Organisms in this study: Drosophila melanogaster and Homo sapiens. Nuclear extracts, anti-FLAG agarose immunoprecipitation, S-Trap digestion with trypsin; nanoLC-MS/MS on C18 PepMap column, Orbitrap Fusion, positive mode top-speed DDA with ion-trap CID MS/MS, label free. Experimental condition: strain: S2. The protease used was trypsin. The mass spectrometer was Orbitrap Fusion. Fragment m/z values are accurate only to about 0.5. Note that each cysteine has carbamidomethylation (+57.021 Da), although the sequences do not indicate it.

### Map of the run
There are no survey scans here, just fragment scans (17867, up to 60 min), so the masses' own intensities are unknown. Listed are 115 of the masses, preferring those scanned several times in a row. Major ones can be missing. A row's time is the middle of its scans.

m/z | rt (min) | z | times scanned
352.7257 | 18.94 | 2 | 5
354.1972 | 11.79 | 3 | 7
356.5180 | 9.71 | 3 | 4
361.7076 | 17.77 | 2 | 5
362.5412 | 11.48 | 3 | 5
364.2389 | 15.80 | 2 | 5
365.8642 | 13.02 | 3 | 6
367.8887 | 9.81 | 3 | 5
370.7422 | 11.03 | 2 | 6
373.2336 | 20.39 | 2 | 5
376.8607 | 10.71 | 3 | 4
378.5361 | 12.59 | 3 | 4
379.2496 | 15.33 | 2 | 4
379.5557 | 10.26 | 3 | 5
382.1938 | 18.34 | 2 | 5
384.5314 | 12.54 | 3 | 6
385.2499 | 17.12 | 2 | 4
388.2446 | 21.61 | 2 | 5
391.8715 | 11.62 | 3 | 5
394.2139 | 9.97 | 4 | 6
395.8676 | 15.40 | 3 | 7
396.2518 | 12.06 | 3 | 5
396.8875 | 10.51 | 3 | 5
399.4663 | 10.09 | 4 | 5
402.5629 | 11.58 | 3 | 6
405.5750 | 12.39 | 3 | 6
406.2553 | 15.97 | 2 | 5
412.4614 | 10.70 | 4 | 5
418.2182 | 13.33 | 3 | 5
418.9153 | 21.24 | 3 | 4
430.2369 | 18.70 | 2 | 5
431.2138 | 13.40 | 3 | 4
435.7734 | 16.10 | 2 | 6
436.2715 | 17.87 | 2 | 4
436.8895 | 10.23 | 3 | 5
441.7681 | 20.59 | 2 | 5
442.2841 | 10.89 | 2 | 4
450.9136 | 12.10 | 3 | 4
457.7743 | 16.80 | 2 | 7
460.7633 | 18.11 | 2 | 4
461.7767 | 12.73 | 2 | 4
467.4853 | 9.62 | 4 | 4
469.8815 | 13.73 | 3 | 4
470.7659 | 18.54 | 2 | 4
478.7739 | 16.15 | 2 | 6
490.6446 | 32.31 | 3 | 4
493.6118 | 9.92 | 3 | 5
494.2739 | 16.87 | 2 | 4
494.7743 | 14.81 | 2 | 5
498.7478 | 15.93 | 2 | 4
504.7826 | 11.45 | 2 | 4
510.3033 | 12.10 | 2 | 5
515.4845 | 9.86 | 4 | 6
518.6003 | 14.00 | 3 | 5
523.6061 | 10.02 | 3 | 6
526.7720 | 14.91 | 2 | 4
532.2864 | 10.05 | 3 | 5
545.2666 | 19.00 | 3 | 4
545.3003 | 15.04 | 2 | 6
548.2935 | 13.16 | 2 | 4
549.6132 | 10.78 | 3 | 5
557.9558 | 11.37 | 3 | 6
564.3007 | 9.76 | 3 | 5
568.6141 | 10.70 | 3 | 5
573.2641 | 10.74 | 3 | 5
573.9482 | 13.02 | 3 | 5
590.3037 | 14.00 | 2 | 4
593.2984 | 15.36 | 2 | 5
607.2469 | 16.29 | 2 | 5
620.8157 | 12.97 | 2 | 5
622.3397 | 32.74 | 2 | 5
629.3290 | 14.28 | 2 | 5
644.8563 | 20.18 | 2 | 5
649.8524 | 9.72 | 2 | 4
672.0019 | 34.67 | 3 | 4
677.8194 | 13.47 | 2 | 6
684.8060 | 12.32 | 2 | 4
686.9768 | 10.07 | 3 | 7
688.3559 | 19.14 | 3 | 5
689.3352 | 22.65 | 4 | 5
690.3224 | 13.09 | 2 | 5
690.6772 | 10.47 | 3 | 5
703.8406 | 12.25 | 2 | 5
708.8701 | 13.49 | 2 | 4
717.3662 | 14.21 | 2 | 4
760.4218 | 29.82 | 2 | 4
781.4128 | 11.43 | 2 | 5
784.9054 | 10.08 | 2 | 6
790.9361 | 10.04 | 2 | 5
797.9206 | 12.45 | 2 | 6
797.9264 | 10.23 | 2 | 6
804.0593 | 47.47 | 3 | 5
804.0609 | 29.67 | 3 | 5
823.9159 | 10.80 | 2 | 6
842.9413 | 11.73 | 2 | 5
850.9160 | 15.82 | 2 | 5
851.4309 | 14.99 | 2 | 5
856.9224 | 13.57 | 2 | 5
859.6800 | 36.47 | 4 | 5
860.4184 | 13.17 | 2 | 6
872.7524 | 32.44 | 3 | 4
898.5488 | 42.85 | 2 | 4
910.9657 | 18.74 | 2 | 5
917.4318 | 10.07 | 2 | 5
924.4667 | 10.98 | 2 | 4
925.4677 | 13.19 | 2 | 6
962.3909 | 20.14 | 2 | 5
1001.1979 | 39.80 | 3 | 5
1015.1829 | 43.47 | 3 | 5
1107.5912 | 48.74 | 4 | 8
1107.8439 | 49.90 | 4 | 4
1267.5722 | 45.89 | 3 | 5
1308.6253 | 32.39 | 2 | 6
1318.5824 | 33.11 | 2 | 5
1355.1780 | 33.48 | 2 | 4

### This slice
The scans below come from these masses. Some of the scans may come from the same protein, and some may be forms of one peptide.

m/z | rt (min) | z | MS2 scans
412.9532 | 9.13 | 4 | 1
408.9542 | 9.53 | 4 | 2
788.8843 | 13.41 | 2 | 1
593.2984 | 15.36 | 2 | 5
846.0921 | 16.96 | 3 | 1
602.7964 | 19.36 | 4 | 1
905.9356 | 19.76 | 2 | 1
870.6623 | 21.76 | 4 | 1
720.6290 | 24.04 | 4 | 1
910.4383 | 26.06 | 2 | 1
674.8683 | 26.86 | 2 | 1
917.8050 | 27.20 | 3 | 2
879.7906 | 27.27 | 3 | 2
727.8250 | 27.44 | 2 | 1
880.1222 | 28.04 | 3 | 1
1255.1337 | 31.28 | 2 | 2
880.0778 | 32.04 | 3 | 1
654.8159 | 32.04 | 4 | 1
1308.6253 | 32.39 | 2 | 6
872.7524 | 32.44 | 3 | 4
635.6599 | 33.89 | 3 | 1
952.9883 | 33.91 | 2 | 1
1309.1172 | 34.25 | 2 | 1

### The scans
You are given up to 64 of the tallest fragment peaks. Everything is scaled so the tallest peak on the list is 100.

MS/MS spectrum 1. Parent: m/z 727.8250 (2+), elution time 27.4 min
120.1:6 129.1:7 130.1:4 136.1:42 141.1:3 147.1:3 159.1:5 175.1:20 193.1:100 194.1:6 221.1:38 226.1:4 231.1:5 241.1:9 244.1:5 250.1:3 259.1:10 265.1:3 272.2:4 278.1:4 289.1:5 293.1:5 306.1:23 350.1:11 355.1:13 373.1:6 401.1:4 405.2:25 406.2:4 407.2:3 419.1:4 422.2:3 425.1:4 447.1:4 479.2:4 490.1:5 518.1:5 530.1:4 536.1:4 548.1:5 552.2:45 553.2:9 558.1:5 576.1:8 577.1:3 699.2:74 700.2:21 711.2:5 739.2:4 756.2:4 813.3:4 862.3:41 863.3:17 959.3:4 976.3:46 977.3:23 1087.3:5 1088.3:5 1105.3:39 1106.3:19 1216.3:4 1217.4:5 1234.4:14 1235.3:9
Sequence: GYEENYFFVMR [almost certain]
Peak identities:
m/z 193.1: a2
m/z 699.2: y5
m/z 976.3: y7
m/z 552.2: y4
m/z 136.1: imm(Y)
m/z 862.3: y6
m/z 1105.3: y8
m/z 221.1: b2
m/z 405.2: y3
m/z 977.3: y7 isotope
m/z 306.1: y2
m/z 700.2: y5 isotope
m/z 175.1: y1
m/z 1106.3: y8 isotope
m/z 863.3: y6 isotope
m/z 1234.4: y9
m/z 350.1: b3
m/z 553.2: y4 isotope
m/z 1235.3: y9 isotope
m/z 576.1: b5-NH3
m/z 120.1: imm(F)
m/z 289.1: y2-NH3
m/z 739.2: b6-NH3
m/z 756.2: b6
m/z 479.2: b4
m/z 959.3: y7-NH3
m/z 406.2: y3 isotope
m/z 577.1: b5-NH3 isotope

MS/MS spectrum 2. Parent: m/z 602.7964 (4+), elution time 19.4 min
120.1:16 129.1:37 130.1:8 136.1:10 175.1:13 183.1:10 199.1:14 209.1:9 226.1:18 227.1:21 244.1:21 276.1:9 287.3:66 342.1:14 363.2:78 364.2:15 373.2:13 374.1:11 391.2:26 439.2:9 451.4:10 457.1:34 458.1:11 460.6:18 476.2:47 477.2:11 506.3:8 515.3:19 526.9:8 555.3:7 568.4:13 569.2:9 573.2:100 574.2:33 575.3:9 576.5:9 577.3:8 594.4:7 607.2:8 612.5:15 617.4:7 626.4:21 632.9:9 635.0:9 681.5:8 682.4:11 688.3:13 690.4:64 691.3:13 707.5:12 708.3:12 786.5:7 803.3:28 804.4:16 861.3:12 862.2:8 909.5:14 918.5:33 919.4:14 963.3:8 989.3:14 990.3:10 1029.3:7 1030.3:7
Sequence: DKFPNYLHHVQPEDDPLSTR [almost certain]
Peak identities:
m/z 573.2: y5
m/z 363.2: y3
m/z 287.3: y5++
m/z 690.4: b11++
m/z 476.2: y4
m/z 574.2: y5 isotope
m/z 918.5: b15++
m/z 803.3: y7 or b13++
m/z 391.2: b3
m/z 244.1: b2
m/z 227.1: b2-NH3
m/z 626.4: b10++
m/z 515.3: y9++
m/z 226.1: b2-H2O
m/z 120.1: imm(F)
m/z 364.2: y3 isotope
m/z 909.5: b15-H2O++
m/z 175.1: y1
m/z 373.2: b3-H2O
m/z 688.3: y6
m/z 477.2: y4 isotope
m/z 136.1: imm(Y)
m/z 276.1: y2
m/z 681.5: b11-H2O++
m/z 555.3: y5-H2O
m/z 617.4: b10-H2O++

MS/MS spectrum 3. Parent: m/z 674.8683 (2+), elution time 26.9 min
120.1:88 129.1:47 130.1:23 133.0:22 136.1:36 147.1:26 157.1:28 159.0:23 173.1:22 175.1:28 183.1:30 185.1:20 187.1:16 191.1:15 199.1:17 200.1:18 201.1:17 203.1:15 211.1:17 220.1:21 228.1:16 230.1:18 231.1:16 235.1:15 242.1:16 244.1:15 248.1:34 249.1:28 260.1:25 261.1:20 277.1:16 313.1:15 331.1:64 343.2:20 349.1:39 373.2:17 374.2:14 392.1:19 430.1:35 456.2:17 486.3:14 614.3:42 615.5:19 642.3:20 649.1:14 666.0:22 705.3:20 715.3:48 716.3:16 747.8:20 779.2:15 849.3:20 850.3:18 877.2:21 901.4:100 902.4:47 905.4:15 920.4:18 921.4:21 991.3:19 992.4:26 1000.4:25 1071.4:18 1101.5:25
Sequence: CSTVWTGALILK [almost certain]
Peak identities:
m/z 901.4: y8
m/z 331.1: b3-H2O
m/z 715.3: y7
m/z 129.1: y1-H2O
m/z 902.4: y8 isotope
m/z 614.3: y6
m/z 349.1: b3
m/z 430.1: b4-H2O
m/z 248.1: b2
m/z 147.1: y1
m/z 1101.5: y10
m/z 1000.4: y9
m/z 260.1: y2
m/z 159.0: imm(W)
m/z 666.0: precursor-H2O++
m/z 133.0: a1
m/z 220.1: a2
m/z 230.1: b2-H2O
m/z 1071.4: b10-H2O
m/z 373.2: y3
m/z 716.3: y7 isotope
m/z 242.1: y2-H2O
m/z 486.3: y4

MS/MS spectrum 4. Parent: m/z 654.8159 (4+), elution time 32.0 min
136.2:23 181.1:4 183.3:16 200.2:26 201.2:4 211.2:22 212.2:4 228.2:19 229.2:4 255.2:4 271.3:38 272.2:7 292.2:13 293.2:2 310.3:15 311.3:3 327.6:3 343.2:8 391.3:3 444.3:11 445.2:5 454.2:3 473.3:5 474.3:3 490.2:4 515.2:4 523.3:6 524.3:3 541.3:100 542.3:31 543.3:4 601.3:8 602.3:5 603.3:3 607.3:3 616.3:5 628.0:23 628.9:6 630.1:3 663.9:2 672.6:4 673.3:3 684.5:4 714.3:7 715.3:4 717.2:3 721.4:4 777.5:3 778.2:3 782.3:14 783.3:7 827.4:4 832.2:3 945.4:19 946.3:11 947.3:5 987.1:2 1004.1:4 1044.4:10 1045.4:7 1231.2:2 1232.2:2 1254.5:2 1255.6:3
Sequence: NLDGDDSDDGSGTLPLVYQLPTAPR [almost certain]
Peak identities:
m/z 541.3: y5
m/z 271.3: y5++
m/z 542.3: y5 isotope
m/z 200.2: a2
m/z 628.0: y11++
m/z 136.2: imm(Y)
m/z 211.2: b2-NH3
m/z 945.4: y8
m/z 228.2: b2
m/z 782.3: y7
m/z 946.3: y8 isotope
m/z 444.3: y4
m/z 1044.4: y9
m/z 783.3: y7 isotope
m/z 1045.4: y9 isotope
m/z 255.2: y2-NH3
m/z 515.2: b5
m/z 684.5: y12++
m/z 832.2: b8
m/z 630.1: b6
m/z 717.2: b7

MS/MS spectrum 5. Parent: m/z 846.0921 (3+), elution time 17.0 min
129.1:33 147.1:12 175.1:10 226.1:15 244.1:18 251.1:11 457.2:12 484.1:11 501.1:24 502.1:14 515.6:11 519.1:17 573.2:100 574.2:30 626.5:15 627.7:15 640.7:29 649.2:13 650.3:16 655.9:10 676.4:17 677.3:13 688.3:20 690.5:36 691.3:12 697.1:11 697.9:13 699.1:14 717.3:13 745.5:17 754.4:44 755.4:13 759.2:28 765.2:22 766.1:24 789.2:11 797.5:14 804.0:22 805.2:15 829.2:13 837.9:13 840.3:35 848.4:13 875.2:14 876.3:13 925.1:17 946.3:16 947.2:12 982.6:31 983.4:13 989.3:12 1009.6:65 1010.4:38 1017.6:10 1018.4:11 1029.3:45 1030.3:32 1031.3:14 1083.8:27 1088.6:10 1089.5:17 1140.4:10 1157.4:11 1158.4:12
Against scan 2, the neutral mass is about 128.10 Da heavier. Recurring here: that scan's y1, y5 and y6. Moved by the same mass, divided by the ion's charge: scan 2's b3 to 519.1 (b4 here), b10++ to 690.5 (b11++ here), b11++ to 754.4 (b12++ here), b15++ to 982.6 (b16++ here).
Sequence: KDKFPNYLHHVQPEDDPLSTR [almost certain]
Peak identities:
m/z 573.2: y5
m/z 1009.6: y17++
m/z 1029.3: y9
m/z 754.4: b12++
m/z 690.5: b11++
m/z 840.3: precursor-H2O+++
m/z 1030.3: y9 isotope
m/z 982.6: b16++
m/z 574.2: y5 isotope
m/z 640.7: b10++
m/z 501.1: b4-H2O
m/z 766.1: y13++
m/z 688.3: y6
m/z 244.1: b2
m/z 745.5: b12-H2O++
m/z 925.1: b15++
m/z 519.1: b4
m/z 989.3: b8-NH3
m/z 1157.4: y10
m/z 697.1: y12++
m/z 175.1: y1

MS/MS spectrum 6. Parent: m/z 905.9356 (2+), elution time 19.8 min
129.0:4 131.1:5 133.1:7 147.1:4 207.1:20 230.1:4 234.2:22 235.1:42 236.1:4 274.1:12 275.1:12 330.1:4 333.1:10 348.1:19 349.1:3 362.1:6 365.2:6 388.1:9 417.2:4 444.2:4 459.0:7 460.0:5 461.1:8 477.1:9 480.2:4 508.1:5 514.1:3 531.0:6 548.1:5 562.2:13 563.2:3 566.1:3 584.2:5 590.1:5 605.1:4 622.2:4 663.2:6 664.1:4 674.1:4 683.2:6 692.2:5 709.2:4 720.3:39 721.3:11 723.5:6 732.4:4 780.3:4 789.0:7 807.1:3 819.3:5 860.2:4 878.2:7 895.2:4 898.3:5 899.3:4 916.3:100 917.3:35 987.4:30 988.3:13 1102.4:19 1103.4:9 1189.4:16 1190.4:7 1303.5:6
Sequence: SFLCNSDAPVGTTQVSK [almost certain]
Peak identities:
m/z 916.3: y9
m/z 235.1: b2
m/z 720.3: y7
m/z 917.3: y9 isotope
m/z 987.4: y10
m/z 234.2: y2
m/z 207.1: a2
m/z 1102.4: y11
m/z 348.1: b3
m/z 1189.4: y12
m/z 562.2: y5
m/z 988.3: y10 isotope
m/z 721.3: y7 isotope
m/z 333.1: y3
m/z 1103.4: y11 isotope
m/z 461.1: y4
m/z 878.2: b8-NH3
m/z 789.0: y15++
m/z 1190.4: y12 isotope
m/z 1303.5: y13
m/z 663.2: y6
m/z 508.1: b4
m/z 898.3: y9-H2O
m/z 819.3: y8
m/z 692.2: b6-NH3
m/z 147.1: y1
m/z 895.2: b8
m/z 330.1: b3-H2O
m/z 732.4: y14++
m/z 709.2: b6
m/z 129.0: y1-H2O
m/z 622.2: b5
m/z 444.2: y4-NH3
m/z 605.1: b5-NH3
m/z 480.2: a4
m/z 807.1: b7-NH3
m/z 563.2: y5 isotope

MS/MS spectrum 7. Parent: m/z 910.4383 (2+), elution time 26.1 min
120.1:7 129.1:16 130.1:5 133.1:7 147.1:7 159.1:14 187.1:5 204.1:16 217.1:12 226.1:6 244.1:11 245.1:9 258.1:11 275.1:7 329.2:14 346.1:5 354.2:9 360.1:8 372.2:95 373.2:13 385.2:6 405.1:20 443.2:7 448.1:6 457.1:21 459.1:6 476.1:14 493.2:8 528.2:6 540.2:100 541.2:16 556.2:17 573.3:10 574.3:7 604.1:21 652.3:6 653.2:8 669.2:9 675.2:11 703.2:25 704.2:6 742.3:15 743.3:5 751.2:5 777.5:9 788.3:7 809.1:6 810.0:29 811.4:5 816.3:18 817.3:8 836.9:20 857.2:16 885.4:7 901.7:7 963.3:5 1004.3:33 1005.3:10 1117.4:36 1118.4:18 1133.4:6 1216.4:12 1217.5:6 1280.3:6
Sequence: FPCAQVIFDSDPAPAGK [almost certain]
Peak identities:
m/z 540.2: y6
m/z 372.2: y4
m/z 1117.4: y11
m/z 1004.3: y10
m/z 703.2: b6
m/z 604.1: b5
m/z 405.1: b3
m/z 836.9: y16++
m/z 816.3: b7
m/z 1118.4: y11 isotope
m/z 541.2: y6 isotope
m/z 129.1: y1-H2O
m/z 857.2: y9
m/z 204.1: y2
m/z 742.3: y8
m/z 476.1: b4
m/z 373.2: y4 isotope
m/z 217.1: a2
m/z 1216.4: y12
m/z 675.2: a6
m/z 258.1: y3-NH3
m/z 1005.3: y10 isotope
m/z 354.2: y4-H2O
m/z 817.3: b7 isotope
m/z 443.2: y5
m/z 275.1: y3
m/z 147.1: y1
m/z 448.1: a4
m/z 1280.3: b11
m/z 704.2: b6 isotope
m/z 1217.5: y12 isotope
m/z 743.3: y8 isotope
m/z 187.1: y2-NH3
m/z 963.3: b8

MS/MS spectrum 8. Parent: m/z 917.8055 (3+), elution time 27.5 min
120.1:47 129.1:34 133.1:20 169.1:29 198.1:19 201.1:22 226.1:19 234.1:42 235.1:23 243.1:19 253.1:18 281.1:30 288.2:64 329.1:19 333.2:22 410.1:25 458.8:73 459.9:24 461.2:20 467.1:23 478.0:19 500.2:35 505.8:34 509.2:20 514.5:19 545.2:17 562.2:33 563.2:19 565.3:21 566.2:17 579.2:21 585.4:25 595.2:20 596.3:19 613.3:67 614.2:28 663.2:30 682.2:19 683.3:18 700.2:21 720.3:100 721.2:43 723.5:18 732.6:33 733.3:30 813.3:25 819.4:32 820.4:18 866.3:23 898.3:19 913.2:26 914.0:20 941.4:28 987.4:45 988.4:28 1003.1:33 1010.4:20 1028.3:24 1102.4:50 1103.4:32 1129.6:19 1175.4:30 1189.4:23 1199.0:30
Relative to scan 6, the neutral mass is about 940.54 Da heavier. The peaks in common include scan 6's y5, y6, y7, y8, y10, y11, y12 and y14++.
Sequence: NKGTVISLQSFLCNSDAPVGTTQVSK [almost certain]
Peak identities:
m/z 720.3: y7
m/z 458.8: y9++
m/z 613.3: b6
m/z 1102.4: y11
m/z 120.1: imm(F)
m/z 987.4: y10
m/z 721.2: y7 isotope
m/z 234.1: y2
m/z 500.2: b5
m/z 562.2: y5
m/z 732.6: y14++
m/z 1103.4: y11 isotope
m/z 819.4: y8
m/z 663.2: y6
m/z 988.4: y10 isotope
m/z 614.2: b6 isotope
m/z 941.4: b9
m/z 813.3: b8
m/z 1028.3: b10
m/z 1189.4: y12
m/z 201.1: b4++
m/z 333.2: y3
m/z 700.2: b7
m/z 595.2: b6-H2O or y12++
m/z 461.2: y4
m/z 1010.4: b10-H2O
m/z 682.2: b7-H2O
m/z 243.1: b2
m/z 226.1: b2-NH3
m/z 820.4: y8 isotope
m/z 545.2: y5-NH3

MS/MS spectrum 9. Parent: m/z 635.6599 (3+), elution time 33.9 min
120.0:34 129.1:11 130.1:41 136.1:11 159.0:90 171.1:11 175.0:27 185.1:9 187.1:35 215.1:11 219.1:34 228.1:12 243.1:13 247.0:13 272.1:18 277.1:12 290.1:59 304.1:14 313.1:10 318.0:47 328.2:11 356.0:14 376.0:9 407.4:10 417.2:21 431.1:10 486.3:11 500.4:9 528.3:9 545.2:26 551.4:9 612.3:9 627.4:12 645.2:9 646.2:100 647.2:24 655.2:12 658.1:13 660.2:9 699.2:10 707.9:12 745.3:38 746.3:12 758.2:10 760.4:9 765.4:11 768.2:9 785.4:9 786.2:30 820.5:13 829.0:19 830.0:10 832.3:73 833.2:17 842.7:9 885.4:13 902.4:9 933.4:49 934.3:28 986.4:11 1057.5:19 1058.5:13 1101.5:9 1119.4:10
Sequence: MWIGGLGAWTSVTQLER [almost certain]
Peak identities:
m/z 646.2: y5
m/z 159.0: imm(W)
m/z 832.3: y7
m/z 290.1: a2
m/z 933.4: y8
m/z 318.0: b2
m/z 745.3: y6
m/z 786.2: b8
m/z 934.3: y8 isotope
m/z 175.0: y1
m/z 545.2: y4 or b5
m/z 647.2: y5 isotope
m/z 417.2: y3
m/z 833.2: y7 isotope
m/z 304.1: y2
m/z 658.1: b6
m/z 746.3: y6 isotope
m/z 431.1: b3
m/z 1119.4: y9
m/z 768.2: b8-H2O

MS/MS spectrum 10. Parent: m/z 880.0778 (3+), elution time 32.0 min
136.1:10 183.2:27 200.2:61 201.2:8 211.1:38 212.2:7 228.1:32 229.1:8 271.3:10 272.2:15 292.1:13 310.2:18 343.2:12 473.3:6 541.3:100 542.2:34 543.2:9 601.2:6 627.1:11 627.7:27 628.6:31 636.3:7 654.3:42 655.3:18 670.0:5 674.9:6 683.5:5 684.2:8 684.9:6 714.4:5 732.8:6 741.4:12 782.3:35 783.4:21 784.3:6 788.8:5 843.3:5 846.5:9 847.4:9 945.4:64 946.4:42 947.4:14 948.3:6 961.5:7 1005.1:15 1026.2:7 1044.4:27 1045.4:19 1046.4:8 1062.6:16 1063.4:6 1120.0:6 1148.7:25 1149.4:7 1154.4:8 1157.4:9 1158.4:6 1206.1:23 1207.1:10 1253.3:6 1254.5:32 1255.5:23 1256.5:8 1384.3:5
Sequence: unknown

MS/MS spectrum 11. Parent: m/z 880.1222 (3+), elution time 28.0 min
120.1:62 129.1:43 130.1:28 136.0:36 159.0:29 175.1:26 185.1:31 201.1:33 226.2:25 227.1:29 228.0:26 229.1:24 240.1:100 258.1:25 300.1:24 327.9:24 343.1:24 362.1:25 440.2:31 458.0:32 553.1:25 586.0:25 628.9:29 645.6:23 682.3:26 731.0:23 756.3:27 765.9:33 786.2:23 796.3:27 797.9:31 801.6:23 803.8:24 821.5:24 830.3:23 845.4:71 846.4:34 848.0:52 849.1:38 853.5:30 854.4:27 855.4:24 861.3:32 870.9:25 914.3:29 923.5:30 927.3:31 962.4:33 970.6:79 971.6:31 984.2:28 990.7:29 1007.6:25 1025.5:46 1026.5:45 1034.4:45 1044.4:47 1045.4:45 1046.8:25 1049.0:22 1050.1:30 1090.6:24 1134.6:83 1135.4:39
Sequence: GTVISLQSFLCN[+0.9840]SDAPVGTTQVSKK [less likely] / GTVISLQSFLCNSDAPVGTTQ[+0.9840]VSKK [less likely] / GTVISLQSFLCNSDAPVGTTQVSKK picked at isotope +1 [less likely]
Peak identities for the first candidate:
m/z 240.1: b3-H2O
m/z 1134.6: y21++
m/z 970.6: y18++
m/z 120.1: imm(F)
m/z 1044.4: y10
m/z 1025.5: b20++
m/z 1034.4: y19++
m/z 129.1: y1-H2O
m/z 861.3: y24+++
m/z 440.2: y13+++ or b5-H2O
m/z 927.3: y17++
m/z 797.9: b15++
m/z 853.5: y16++
m/z 159.0: b2
m/z 258.1: b3
m/z 362.1: y3
m/z 786.2: b8

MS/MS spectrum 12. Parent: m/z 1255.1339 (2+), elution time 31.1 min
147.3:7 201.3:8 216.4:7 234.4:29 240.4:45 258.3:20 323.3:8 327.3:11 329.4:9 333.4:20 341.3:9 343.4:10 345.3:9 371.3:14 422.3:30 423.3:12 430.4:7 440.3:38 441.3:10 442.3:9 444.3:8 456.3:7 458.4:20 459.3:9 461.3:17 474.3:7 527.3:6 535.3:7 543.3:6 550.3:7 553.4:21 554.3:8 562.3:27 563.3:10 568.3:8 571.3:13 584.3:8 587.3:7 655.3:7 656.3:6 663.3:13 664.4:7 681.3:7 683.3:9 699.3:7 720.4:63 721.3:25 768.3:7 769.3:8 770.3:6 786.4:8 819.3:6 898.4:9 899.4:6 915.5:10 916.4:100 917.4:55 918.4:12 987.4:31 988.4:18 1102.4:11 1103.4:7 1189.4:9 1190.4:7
Compared with scan 8, this peptide measures about 242.14 Da lighter. Recurring here: scan 8's y3, y4, y5, y6, y7, y8, y10 and y11. Shifted by that mass: scan 8's b5 to 258.3 (b3 here), b6 to 371.3 (b4 here), b7 to 458.4 (b5 here), b8 to 571.3 (b6 here), b9 to 699.3 (b7 here).
Sequence: GTVISLQSFLCNSDAPVGTTQVSK [almost certain]
Peak identities:
m/z 916.4: y9
m/z 720.4: y7
m/z 917.4: y9 isotope
m/z 240.4: b3-H2O
m/z 440.3: b5-H2O
m/z 987.4: y10
m/z 234.4: y2
m/z 562.3: y5
m/z 721.3: y7 isotope
m/z 553.4: b6-H2O
m/z 258.3: b3
m/z 458.4: b5
m/z 333.4: y3
m/z 988.4: y10 isotope
m/z 461.3: y4
m/z 371.3: b4
m/z 571.3: b6
m/z 663.3: y6
m/z 1102.4: y11
m/z 563.3: y5 isotope
m/z 441.3: b5-H2O isotope
m/z 343.4: a4
m/z 915.5: b9-H2O
m/z 1189.4: y12 or b11-NH3
m/z 786.4: b8
m/z 554.3: b6-H2O isotope
m/z 444.3: y4-NH3
m/z 769.3: b8-NH3
m/z 681.3: b7-H2O
m/z 430.4: a5
m/z 699.3: b7
m/z 1103.4: y11 isotope
m/z 147.3: y1
m/z 664.4: y6 isotope
m/z 768.3: b8-H2O
m/z 819.3: y8
m/z 543.3: a6

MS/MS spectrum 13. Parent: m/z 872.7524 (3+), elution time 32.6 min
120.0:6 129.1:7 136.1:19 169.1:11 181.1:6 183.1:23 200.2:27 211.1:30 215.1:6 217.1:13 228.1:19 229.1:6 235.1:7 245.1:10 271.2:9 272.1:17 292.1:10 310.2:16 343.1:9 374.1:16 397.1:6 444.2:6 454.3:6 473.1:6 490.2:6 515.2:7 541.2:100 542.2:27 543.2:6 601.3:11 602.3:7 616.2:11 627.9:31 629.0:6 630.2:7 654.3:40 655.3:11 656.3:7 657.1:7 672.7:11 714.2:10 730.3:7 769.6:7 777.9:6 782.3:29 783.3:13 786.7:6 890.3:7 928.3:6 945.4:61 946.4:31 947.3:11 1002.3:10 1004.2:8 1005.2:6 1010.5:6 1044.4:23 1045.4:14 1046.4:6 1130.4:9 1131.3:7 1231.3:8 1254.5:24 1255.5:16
The same neutral mass as scan 4, in a different charge state. Shared peaks include that scan's b6, y4, y5, y5++, y7, y8, y9 and y11++.
Sequence: NLDGDDSDDGSGTLPLVYQLPTAPR [almost certain]
Peak identities:
m/z 541.2: y5
m/z 945.4: y8
m/z 654.3: y6
m/z 946.4: y8 isotope
m/z 627.9: y11++
m/z 782.3: y7
m/z 542.2: y5 isotope
m/z 1254.5: y11
m/z 1044.4: y9
m/z 228.1: b2
m/z 136.1: imm(Y)
m/z 272.1: y2
m/z 1255.5: y11 isotope
m/z 1045.4: y9 isotope
m/z 783.3: y7 isotope
m/z 672.7: b14-H2O++
m/z 655.3: y6 isotope
m/z 616.2: b13-H2O++
m/z 343.1: y3
m/z 271.2: y5++
m/z 1004.2: b10
m/z 1231.3: b13-H2O
m/z 730.3: b15++
m/z 515.2: b5
m/z 630.2: b6
m/z 777.9: b16-H2O++
m/z 444.2: y4
m/z 928.3: y8-NH3
m/z 1005.2: b10 isotope
m/z 473.1: y8++
m/z 786.7: b16++

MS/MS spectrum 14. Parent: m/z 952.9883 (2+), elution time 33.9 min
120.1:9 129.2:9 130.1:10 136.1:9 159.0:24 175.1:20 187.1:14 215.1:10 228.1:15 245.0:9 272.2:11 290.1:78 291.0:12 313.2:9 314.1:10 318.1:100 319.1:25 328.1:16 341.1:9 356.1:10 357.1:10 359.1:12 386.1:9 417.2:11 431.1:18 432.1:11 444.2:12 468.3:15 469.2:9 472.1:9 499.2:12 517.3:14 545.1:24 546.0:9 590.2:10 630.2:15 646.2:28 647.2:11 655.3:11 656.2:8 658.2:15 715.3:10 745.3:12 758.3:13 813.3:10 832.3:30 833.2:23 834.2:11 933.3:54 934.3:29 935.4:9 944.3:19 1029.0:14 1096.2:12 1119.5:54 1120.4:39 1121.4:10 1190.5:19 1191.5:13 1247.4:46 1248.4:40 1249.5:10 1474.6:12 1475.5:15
The same neutral mass as scan 9, in a different charge state and at about the same time. The peaks in common include scan 9's b6, y1, y3, y5, y6, y7, y8 and y9.
Sequence: MWIGGLGAWTSVTQLER [almost certain]
Peak identities:
m/z 318.1: b2
m/z 290.1: a2
m/z 933.3: y8
m/z 1119.5: y9
m/z 1247.4: y11
m/z 1248.4: y11 isotope
m/z 1120.4: y9 isotope
m/z 832.3: y7
m/z 934.3: y8 isotope
m/z 646.2: y5
m/z 545.1: b5 or y4
m/z 159.0: imm(W)
m/z 175.1: y1
m/z 1190.5: y10
m/z 431.1: b3
m/z 630.2: a6
m/z 658.2: b6
m/z 1191.5: y10 isotope
m/z 758.3: a8
m/z 1474.6: y14
m/z 745.3: y6
m/z 417.2: y3
m/z 647.2: y5 isotope
m/z 715.3: b7

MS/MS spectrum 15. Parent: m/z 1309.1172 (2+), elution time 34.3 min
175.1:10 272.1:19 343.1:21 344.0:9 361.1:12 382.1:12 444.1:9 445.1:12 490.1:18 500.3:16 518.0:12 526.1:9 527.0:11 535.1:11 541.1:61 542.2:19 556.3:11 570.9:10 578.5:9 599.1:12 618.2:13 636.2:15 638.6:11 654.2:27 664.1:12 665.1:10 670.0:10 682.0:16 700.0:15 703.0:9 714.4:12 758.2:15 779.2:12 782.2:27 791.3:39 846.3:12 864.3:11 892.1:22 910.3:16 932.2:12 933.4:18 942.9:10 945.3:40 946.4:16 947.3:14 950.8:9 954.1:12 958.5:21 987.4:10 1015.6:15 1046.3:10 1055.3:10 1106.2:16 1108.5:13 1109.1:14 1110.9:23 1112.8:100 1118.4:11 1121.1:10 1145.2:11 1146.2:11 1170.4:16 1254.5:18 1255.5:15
Compared with scan 13, this peptide measures about 0.98 Da heavier. Shared peaks include scan 13's y2, y3, y4, y5, y6, y7, y8 and y11.
Sequence: N[+0.9840]LDGDDSDDGSGTLPLVYQLPTAPR [more likely than not] / NLDGDDSDDGSGTLPLVYQ[+0.9840]LPTAPR [less likely]
Peak identities for the first candidate:
m/z 541.1: y5
m/z 945.3: y8
m/z 782.2: y7
m/z 654.2: y6
m/z 343.1: y3
m/z 272.1: y2
m/z 542.2: y5 isotope
m/z 1254.5: y11
m/z 946.4: y8 isotope
m/z 700.0: b7-H2O
m/z 636.2: y6-H2O
m/z 1255.5: y11 isotope
m/z 1109.1: y21++
m/z 175.1: y1
m/z 444.1: y4

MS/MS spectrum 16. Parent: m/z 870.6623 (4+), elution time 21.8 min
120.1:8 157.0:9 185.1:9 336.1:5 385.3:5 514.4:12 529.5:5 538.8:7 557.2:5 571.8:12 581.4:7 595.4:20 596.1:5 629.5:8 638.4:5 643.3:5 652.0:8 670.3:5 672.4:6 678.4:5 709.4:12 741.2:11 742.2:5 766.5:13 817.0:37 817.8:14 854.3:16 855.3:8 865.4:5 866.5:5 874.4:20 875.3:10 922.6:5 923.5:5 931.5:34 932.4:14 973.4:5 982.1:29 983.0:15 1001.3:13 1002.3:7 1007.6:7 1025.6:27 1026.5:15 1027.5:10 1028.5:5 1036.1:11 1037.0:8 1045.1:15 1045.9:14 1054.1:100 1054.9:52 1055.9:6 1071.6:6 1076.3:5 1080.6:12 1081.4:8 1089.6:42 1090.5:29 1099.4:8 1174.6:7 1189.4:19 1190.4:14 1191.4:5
Sequence: IASSSSHAIFMGLAGSTNDTNCDDASVQTRPLR [almost certain]
Peak identities:
m/z 1054.1: y19++
m/z 1089.6: y20++
m/z 817.0: y14++
m/z 931.5: y16++
m/z 982.1: y17++
m/z 1025.6: y18++
m/z 874.4: y15++
m/z 595.4: b12++
m/z 1189.4: b12
m/z 854.3: b9
m/z 1190.4: b12 isotope
m/z 766.5: y13++
m/z 1001.3: b10
m/z 709.4: y12++
m/z 1080.6: y20-H2O++
m/z 571.8: y10++
m/z 514.4: y9++
m/z 741.2: b8
m/z 185.1: b2
m/z 157.0: a2 or y1-H2O
m/z 855.3: b9 isotope
m/z 120.1: imm(F)
m/z 629.5: y11++
m/z 1174.6: y22++
m/z 1002.3: b10 isotope
m/z 670.3: b7
m/z 742.2: b8 isotope

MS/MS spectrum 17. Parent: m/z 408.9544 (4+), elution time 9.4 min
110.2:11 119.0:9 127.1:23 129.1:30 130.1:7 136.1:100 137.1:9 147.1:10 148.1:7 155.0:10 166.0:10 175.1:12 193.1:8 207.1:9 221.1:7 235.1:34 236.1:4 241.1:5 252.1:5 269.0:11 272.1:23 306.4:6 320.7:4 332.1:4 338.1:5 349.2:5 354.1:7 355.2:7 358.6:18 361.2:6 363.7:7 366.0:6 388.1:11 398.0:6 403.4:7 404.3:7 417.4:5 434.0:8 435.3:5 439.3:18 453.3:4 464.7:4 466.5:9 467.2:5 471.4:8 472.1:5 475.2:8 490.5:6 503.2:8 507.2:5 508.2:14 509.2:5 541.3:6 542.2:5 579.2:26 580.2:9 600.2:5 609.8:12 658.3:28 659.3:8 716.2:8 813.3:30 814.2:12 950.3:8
Sequence: YGPPHMHPHAVHPR [almost certain]
Peak identities:
m/z 136.1: imm(Y)
m/z 813.3: y7
m/z 658.3: y11++
m/z 579.2: y5
m/z 272.1: y2
m/z 439.3: y11+++
m/z 358.6: y6++
m/z 508.2: y4
m/z 609.8: y10++
m/z 175.1: y1
m/z 814.2: y7 isotope
m/z 580.2: y5 isotope
m/z 193.1: a2
m/z 716.2: y6
m/z 221.1: b2
m/z 541.3: y9++
m/z 509.2: y4 isotope

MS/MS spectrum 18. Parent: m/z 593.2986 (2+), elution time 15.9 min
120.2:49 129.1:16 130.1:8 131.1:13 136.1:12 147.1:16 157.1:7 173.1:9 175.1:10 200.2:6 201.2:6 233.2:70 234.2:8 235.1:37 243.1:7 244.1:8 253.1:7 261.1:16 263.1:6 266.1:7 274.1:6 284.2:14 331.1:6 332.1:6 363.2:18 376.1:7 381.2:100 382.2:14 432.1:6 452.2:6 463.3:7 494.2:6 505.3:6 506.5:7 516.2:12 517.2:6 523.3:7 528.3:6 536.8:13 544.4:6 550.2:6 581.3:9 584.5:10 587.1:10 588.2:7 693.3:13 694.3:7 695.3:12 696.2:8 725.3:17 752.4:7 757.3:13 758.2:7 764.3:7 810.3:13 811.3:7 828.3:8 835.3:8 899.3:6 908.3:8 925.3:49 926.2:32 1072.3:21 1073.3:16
Sequence: IFDDNSIPHK [almost certain]
Peak identities:
m/z 381.2: y3
m/z 233.2: a2
m/z 925.3: y8
m/z 120.2: imm(F)
m/z 926.2: y8 isotope
m/z 1072.3: y9
m/z 363.2: y3-H2O
m/z 1073.3: y9 isotope
m/z 147.1: y1
m/z 129.1: y1-H2O
m/z 261.1: b2
m/z 284.2: y2
m/z 382.2: y3 isotope
m/z 810.3: y7
m/z 536.8: y9++
m/z 695.3: y6
m/z 584.5: precursor-H2O++
m/z 587.1: b5-H2O
m/z 581.3: y5
m/z 908.3: y8-NH3
m/z 243.1: b2-H2O
m/z 266.1: y2-H2O
m/z 811.3: y7 isotope
m/z 376.1: b3
m/z 494.2: y4

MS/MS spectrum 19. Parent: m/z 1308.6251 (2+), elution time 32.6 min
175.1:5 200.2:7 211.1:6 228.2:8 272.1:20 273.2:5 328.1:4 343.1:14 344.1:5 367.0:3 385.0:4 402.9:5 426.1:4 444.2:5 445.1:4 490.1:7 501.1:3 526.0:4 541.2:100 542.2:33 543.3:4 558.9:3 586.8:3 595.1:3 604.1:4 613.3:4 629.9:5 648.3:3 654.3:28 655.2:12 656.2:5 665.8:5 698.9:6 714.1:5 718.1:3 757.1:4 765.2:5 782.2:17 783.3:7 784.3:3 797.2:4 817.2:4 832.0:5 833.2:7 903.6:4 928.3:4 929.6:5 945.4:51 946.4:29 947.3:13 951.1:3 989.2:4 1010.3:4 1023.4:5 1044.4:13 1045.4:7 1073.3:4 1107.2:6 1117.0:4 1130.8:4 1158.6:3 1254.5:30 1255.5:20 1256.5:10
Same neutral mass as scan 13, in a different charge state and at about the same time. Shared peaks include scan 13's y2, y4, y5, y6, y7, y8, y9 and y11.
Sequence: NLDGDDSDDGSGTLPLVYQLPTAPR [almost certain]
Peak identities:
m/z 541.2: y5
m/z 945.4: y8
m/z 542.2: y5 isotope
m/z 1254.5: y11
m/z 946.4: y8 isotope
m/z 654.3: y6
m/z 1255.5: y11 isotope
m/z 272.1: y2
m/z 782.2: y7
m/z 343.1: y3 or b3
m/z 1044.4: y9
m/z 655.2: y6 isotope
m/z 228.2: b2
m/z 783.3: y7 isotope
m/z 1045.4: y9 isotope
m/z 200.2: a2
m/z 211.1: b2-NH3
m/z 832.0: b8
m/z 175.1: y1
m/z 444.2: y4
m/z 426.1: y4-H2O
m/z 1073.3: b11-H2O
m/z 613.3: b6-NH3
m/z 928.3: y8-NH3

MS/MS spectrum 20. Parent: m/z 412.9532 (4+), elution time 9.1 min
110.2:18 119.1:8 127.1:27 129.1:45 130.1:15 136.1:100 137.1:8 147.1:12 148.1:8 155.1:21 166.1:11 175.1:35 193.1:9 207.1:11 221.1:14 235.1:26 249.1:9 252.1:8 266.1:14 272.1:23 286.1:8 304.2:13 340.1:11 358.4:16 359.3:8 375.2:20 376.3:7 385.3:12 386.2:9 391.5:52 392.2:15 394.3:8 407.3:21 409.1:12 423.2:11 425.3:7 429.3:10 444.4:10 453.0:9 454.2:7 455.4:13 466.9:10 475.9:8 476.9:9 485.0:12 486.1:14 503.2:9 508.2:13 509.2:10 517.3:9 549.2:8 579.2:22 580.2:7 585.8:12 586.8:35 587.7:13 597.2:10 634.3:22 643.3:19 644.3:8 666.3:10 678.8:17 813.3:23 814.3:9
Compared with scan 17, the neutral mass is about 16.00 Da heavier. The peaks in common include scan 17's y1, y2, y4, y5 and y7. Moved by the same mass, divided by the ion's charge: scan 17's y9++ to 549.2, y11++ to 666.3.
Sequence: YGPPHM[+15.9949]HPHAVHPR [almost certain]
Peak identities:
m/z 136.1: imm(Y)
m/z 175.1: y1
m/z 813.3: y7
m/z 272.1: y2
m/z 579.2: y5
m/z 407.3: y7++
m/z 508.2: y4
m/z 409.1: y3
m/z 666.3: y11++
m/z 814.3: y7 isotope
m/z 549.2: y9++
m/z 475.9: y8++
m/z 580.2: y5 isotope

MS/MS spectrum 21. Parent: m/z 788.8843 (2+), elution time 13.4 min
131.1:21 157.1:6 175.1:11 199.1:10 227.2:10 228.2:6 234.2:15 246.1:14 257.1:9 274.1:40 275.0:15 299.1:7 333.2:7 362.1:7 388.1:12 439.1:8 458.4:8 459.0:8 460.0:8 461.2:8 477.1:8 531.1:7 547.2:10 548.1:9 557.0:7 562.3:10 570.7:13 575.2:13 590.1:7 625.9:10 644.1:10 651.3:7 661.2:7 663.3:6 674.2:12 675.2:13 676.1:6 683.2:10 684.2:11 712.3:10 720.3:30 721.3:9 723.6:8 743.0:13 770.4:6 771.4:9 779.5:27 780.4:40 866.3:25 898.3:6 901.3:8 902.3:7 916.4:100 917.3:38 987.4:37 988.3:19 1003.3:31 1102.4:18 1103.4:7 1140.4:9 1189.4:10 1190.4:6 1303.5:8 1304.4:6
Against scan 6, this peptide measures about 234.10 Da lighter. Shared peaks include that scan's y5, y6, y7, y9, y10, y11, y12 and y13. Moved by the same mass: scan 6's b4 to 274.1 (b2 here), b5 to 388.1 (b3 here), b8 to 661.2 (b6 here).
Sequence: LCNSDAPVGTTQVSK [almost certain]
Peak identities:
m/z 916.4: y9
m/z 274.1: b2
m/z 917.3: y9 isotope
m/z 987.4: y10
m/z 720.3: y7
m/z 988.3: y10 isotope
m/z 1102.4: y11
m/z 234.2: y2
m/z 246.1: a2
m/z 388.1: b3
m/z 562.3: y5
m/z 1189.4: y12
m/z 644.1: b6-NH3
m/z 721.3: y7 isotope
m/z 1303.5: y13
m/z 1103.4: y11 isotope
m/z 590.1: b5
m/z 333.2: y3
m/z 661.2: b6
m/z 663.3: y6
m/z 898.3: y9-H2O
m/z 1190.4: y12 isotope
m/z 1304.4: y13 isotope

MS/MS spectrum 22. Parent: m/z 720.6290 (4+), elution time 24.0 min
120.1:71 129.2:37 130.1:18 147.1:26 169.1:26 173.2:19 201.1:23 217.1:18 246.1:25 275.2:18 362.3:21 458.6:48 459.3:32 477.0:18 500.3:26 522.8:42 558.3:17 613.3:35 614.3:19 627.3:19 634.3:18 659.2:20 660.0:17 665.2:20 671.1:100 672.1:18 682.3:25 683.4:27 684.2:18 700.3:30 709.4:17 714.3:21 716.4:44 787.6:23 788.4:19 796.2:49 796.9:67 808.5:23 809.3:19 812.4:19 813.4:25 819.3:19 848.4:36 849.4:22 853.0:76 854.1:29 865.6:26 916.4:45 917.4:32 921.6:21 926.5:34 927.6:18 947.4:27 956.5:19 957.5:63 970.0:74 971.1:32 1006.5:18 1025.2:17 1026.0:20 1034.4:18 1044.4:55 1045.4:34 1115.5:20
Compared with scan 8, the neutral mass is about 128.09 Da heavier. Recurring here: scan 8's b4++, b5, b6, b7 and b8. Shifted by that mass, divided by the ion's charge: that scan's y2 to 362.3 (y3 here), y7 to 848.4 (y8 here), y8 to 947.4 (y9 here), y9++ to 522.8 (y10++ here), y10 to 1115.5 (y11 here).
Sequence: NKGTVISLQSFLCNSDAPVGTTQVSKK [almost certain]
Peak identities:
m/z 853.0: y16++
m/z 970.0: y18++
m/z 120.1: imm(F)
m/z 796.9: y15++
m/z 1044.4: y10
m/z 522.8: y10++
m/z 848.4: y8
m/z 613.3: b6
m/z 1045.4: y10 isotope
m/z 926.5: y17++
m/z 700.3: b7
m/z 947.4: y9
m/z 500.3: b5
m/z 147.1: y1
m/z 813.4: b8
m/z 682.3: b7-H2O
m/z 201.1: b4++
m/z 849.4: y8 isotope
m/z 362.3: y3
m/z 1115.5: y11
m/z 659.2: y13++
m/z 1034.4: y19++
m/z 275.2: y2
m/z 558.3: y11++

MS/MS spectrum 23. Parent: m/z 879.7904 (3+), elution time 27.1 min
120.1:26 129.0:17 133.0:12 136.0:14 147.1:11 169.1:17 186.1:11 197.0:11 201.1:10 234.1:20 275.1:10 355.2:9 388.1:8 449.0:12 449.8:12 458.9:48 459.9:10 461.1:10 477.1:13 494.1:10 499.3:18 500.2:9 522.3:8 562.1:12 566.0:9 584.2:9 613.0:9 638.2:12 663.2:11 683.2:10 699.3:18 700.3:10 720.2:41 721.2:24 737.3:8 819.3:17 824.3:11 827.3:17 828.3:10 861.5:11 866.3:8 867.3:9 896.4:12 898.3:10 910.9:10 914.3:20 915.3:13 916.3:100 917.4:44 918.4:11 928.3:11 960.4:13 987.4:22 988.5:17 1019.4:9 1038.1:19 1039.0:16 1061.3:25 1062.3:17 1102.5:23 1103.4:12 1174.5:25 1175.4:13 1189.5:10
Compared with scan 8, this peptide measures about 114.05 Da lighter. Shared peaks include scan 8's y5, y6, y7, y8, y9++, y10, y11 and y12. Moved by the same mass: that scan's b6 to 499.3 (b5 here), b8 to 699.3 (b7 here), b9 to 827.3 (b8 here), b10 to 914.3 (b9 here).
Sequence: KGTVISLQSFLCNSDAPVGTTQVSK [almost certain]
Peak identities:
m/z 916.3: y9
m/z 458.9: y9++
m/z 917.4: y9 isotope
m/z 720.2: y7
m/z 120.1: imm(F)
m/z 1174.5: b11
m/z 721.2: y7 isotope
m/z 1102.5: y11
m/z 987.4: y10
m/z 914.3: b9
m/z 234.1: y2
m/z 699.3: b7
m/z 499.3: b5
m/z 827.3: b8
m/z 988.5: y10 isotope
m/z 819.3: y8
m/z 1175.4: b11 isotope
m/z 915.3: b9 isotope
m/z 562.1: y5
m/z 1103.4: y11 isotope
m/z 896.4: b9-H2O
m/z 663.2: y6
m/z 861.5: b16++
m/z 186.1: b2
m/z 147.1: y1
m/z 461.1: y4
m/z 828.3: b8 isotope
m/z 1189.5: y12
m/z 898.3: y9-H2O
m/z 494.1: y10++
m/z 700.3: b7 isotope

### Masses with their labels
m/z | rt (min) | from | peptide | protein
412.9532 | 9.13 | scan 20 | YGPPHM[+15.9949]HPHAVHPR | nito
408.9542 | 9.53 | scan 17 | YGPPHMHPHAVHPR | nito
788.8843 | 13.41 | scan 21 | LCNSDAPVGTTQVSK | eIF4B
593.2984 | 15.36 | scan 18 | IFDDNSIPHK | eIF4B
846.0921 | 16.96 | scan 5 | KDKFPNYLHHVQPEDDPLSTR | nito
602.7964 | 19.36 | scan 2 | DKFPNYLHHVQPEDDPLSTR | nito
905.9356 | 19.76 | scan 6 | SFLCNSDAPVGTTQVSK | eIF4B
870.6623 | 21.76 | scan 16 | IASSSSHAIFMGLAGSTNDTNCDDASVQTRPLR | nito
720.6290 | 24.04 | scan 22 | NKGTVISLQSFLCNSDAPVGTTQVSKK | eIF4B
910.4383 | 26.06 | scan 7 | FPCAQVIFDSDPAPAGK | atms
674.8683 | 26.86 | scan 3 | CSTVWTGALILK | nito
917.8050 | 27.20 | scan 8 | NKGTVISLQSFLCNSDAPVGTTQVSK | eIF4B
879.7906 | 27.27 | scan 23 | KGTVISLQSFLCNSDAPVGTTQVSK | eIF4B
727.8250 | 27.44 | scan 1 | GYEENYFFVMR | atms
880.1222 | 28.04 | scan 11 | GTVISLQSFLCN[+0.9840]SDAPVGTTQVSKK (only a guess) | eIF4B, if the peptide is right
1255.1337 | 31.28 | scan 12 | GTVISLQSFLCNSDAPVGTTQVSK | eIF4B
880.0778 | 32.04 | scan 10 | no label | -
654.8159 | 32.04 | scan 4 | NLDGDDSDDGSGTLPLVYQLPTAPR | eIF4B
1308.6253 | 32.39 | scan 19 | NLDGDDSDDGSGTLPLVYQLPTAPR | eIF4B
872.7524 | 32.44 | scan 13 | NLDGDDSDDGSGTLPLVYQLPTAPR | eIF4B
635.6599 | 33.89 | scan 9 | MWIGGLGAWTSVTQLER | nito
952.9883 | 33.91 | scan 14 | MWIGGLGAWTSVTQLER | nito
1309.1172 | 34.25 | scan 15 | N[+0.9840]LDGDDSDDGSGTLPLVYQLPTAPR (site uncertain) | eIF4B

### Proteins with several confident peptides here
- Scans 1 and 7: 2 peptides of RNA polymerase II-associated factor 1 homolog (atms, Q9VN55). These scans cover residues 216-232 and 306-316 of its 538 residues.
- Scans 2, 3, 5, 9, 14, 16, 17 and 20: 6 peptides of RNA-binding protein spenito (nito, Q7KMJ6). These scans cover residues 224-237, 294-314, 397-413, 631-642 and 693-725 of its 793 residues.
- Scans 4, 6, 8, 12, 13, 15, 18, 19, 21, 22 and 23: 8 peptides of Eukaryotic initiation factor 4B (eIF4B, Q7PLL3). These scans cover residues 11-37, 40-64 and 68-77 of its 459 residues. Scan 11 may belong here too.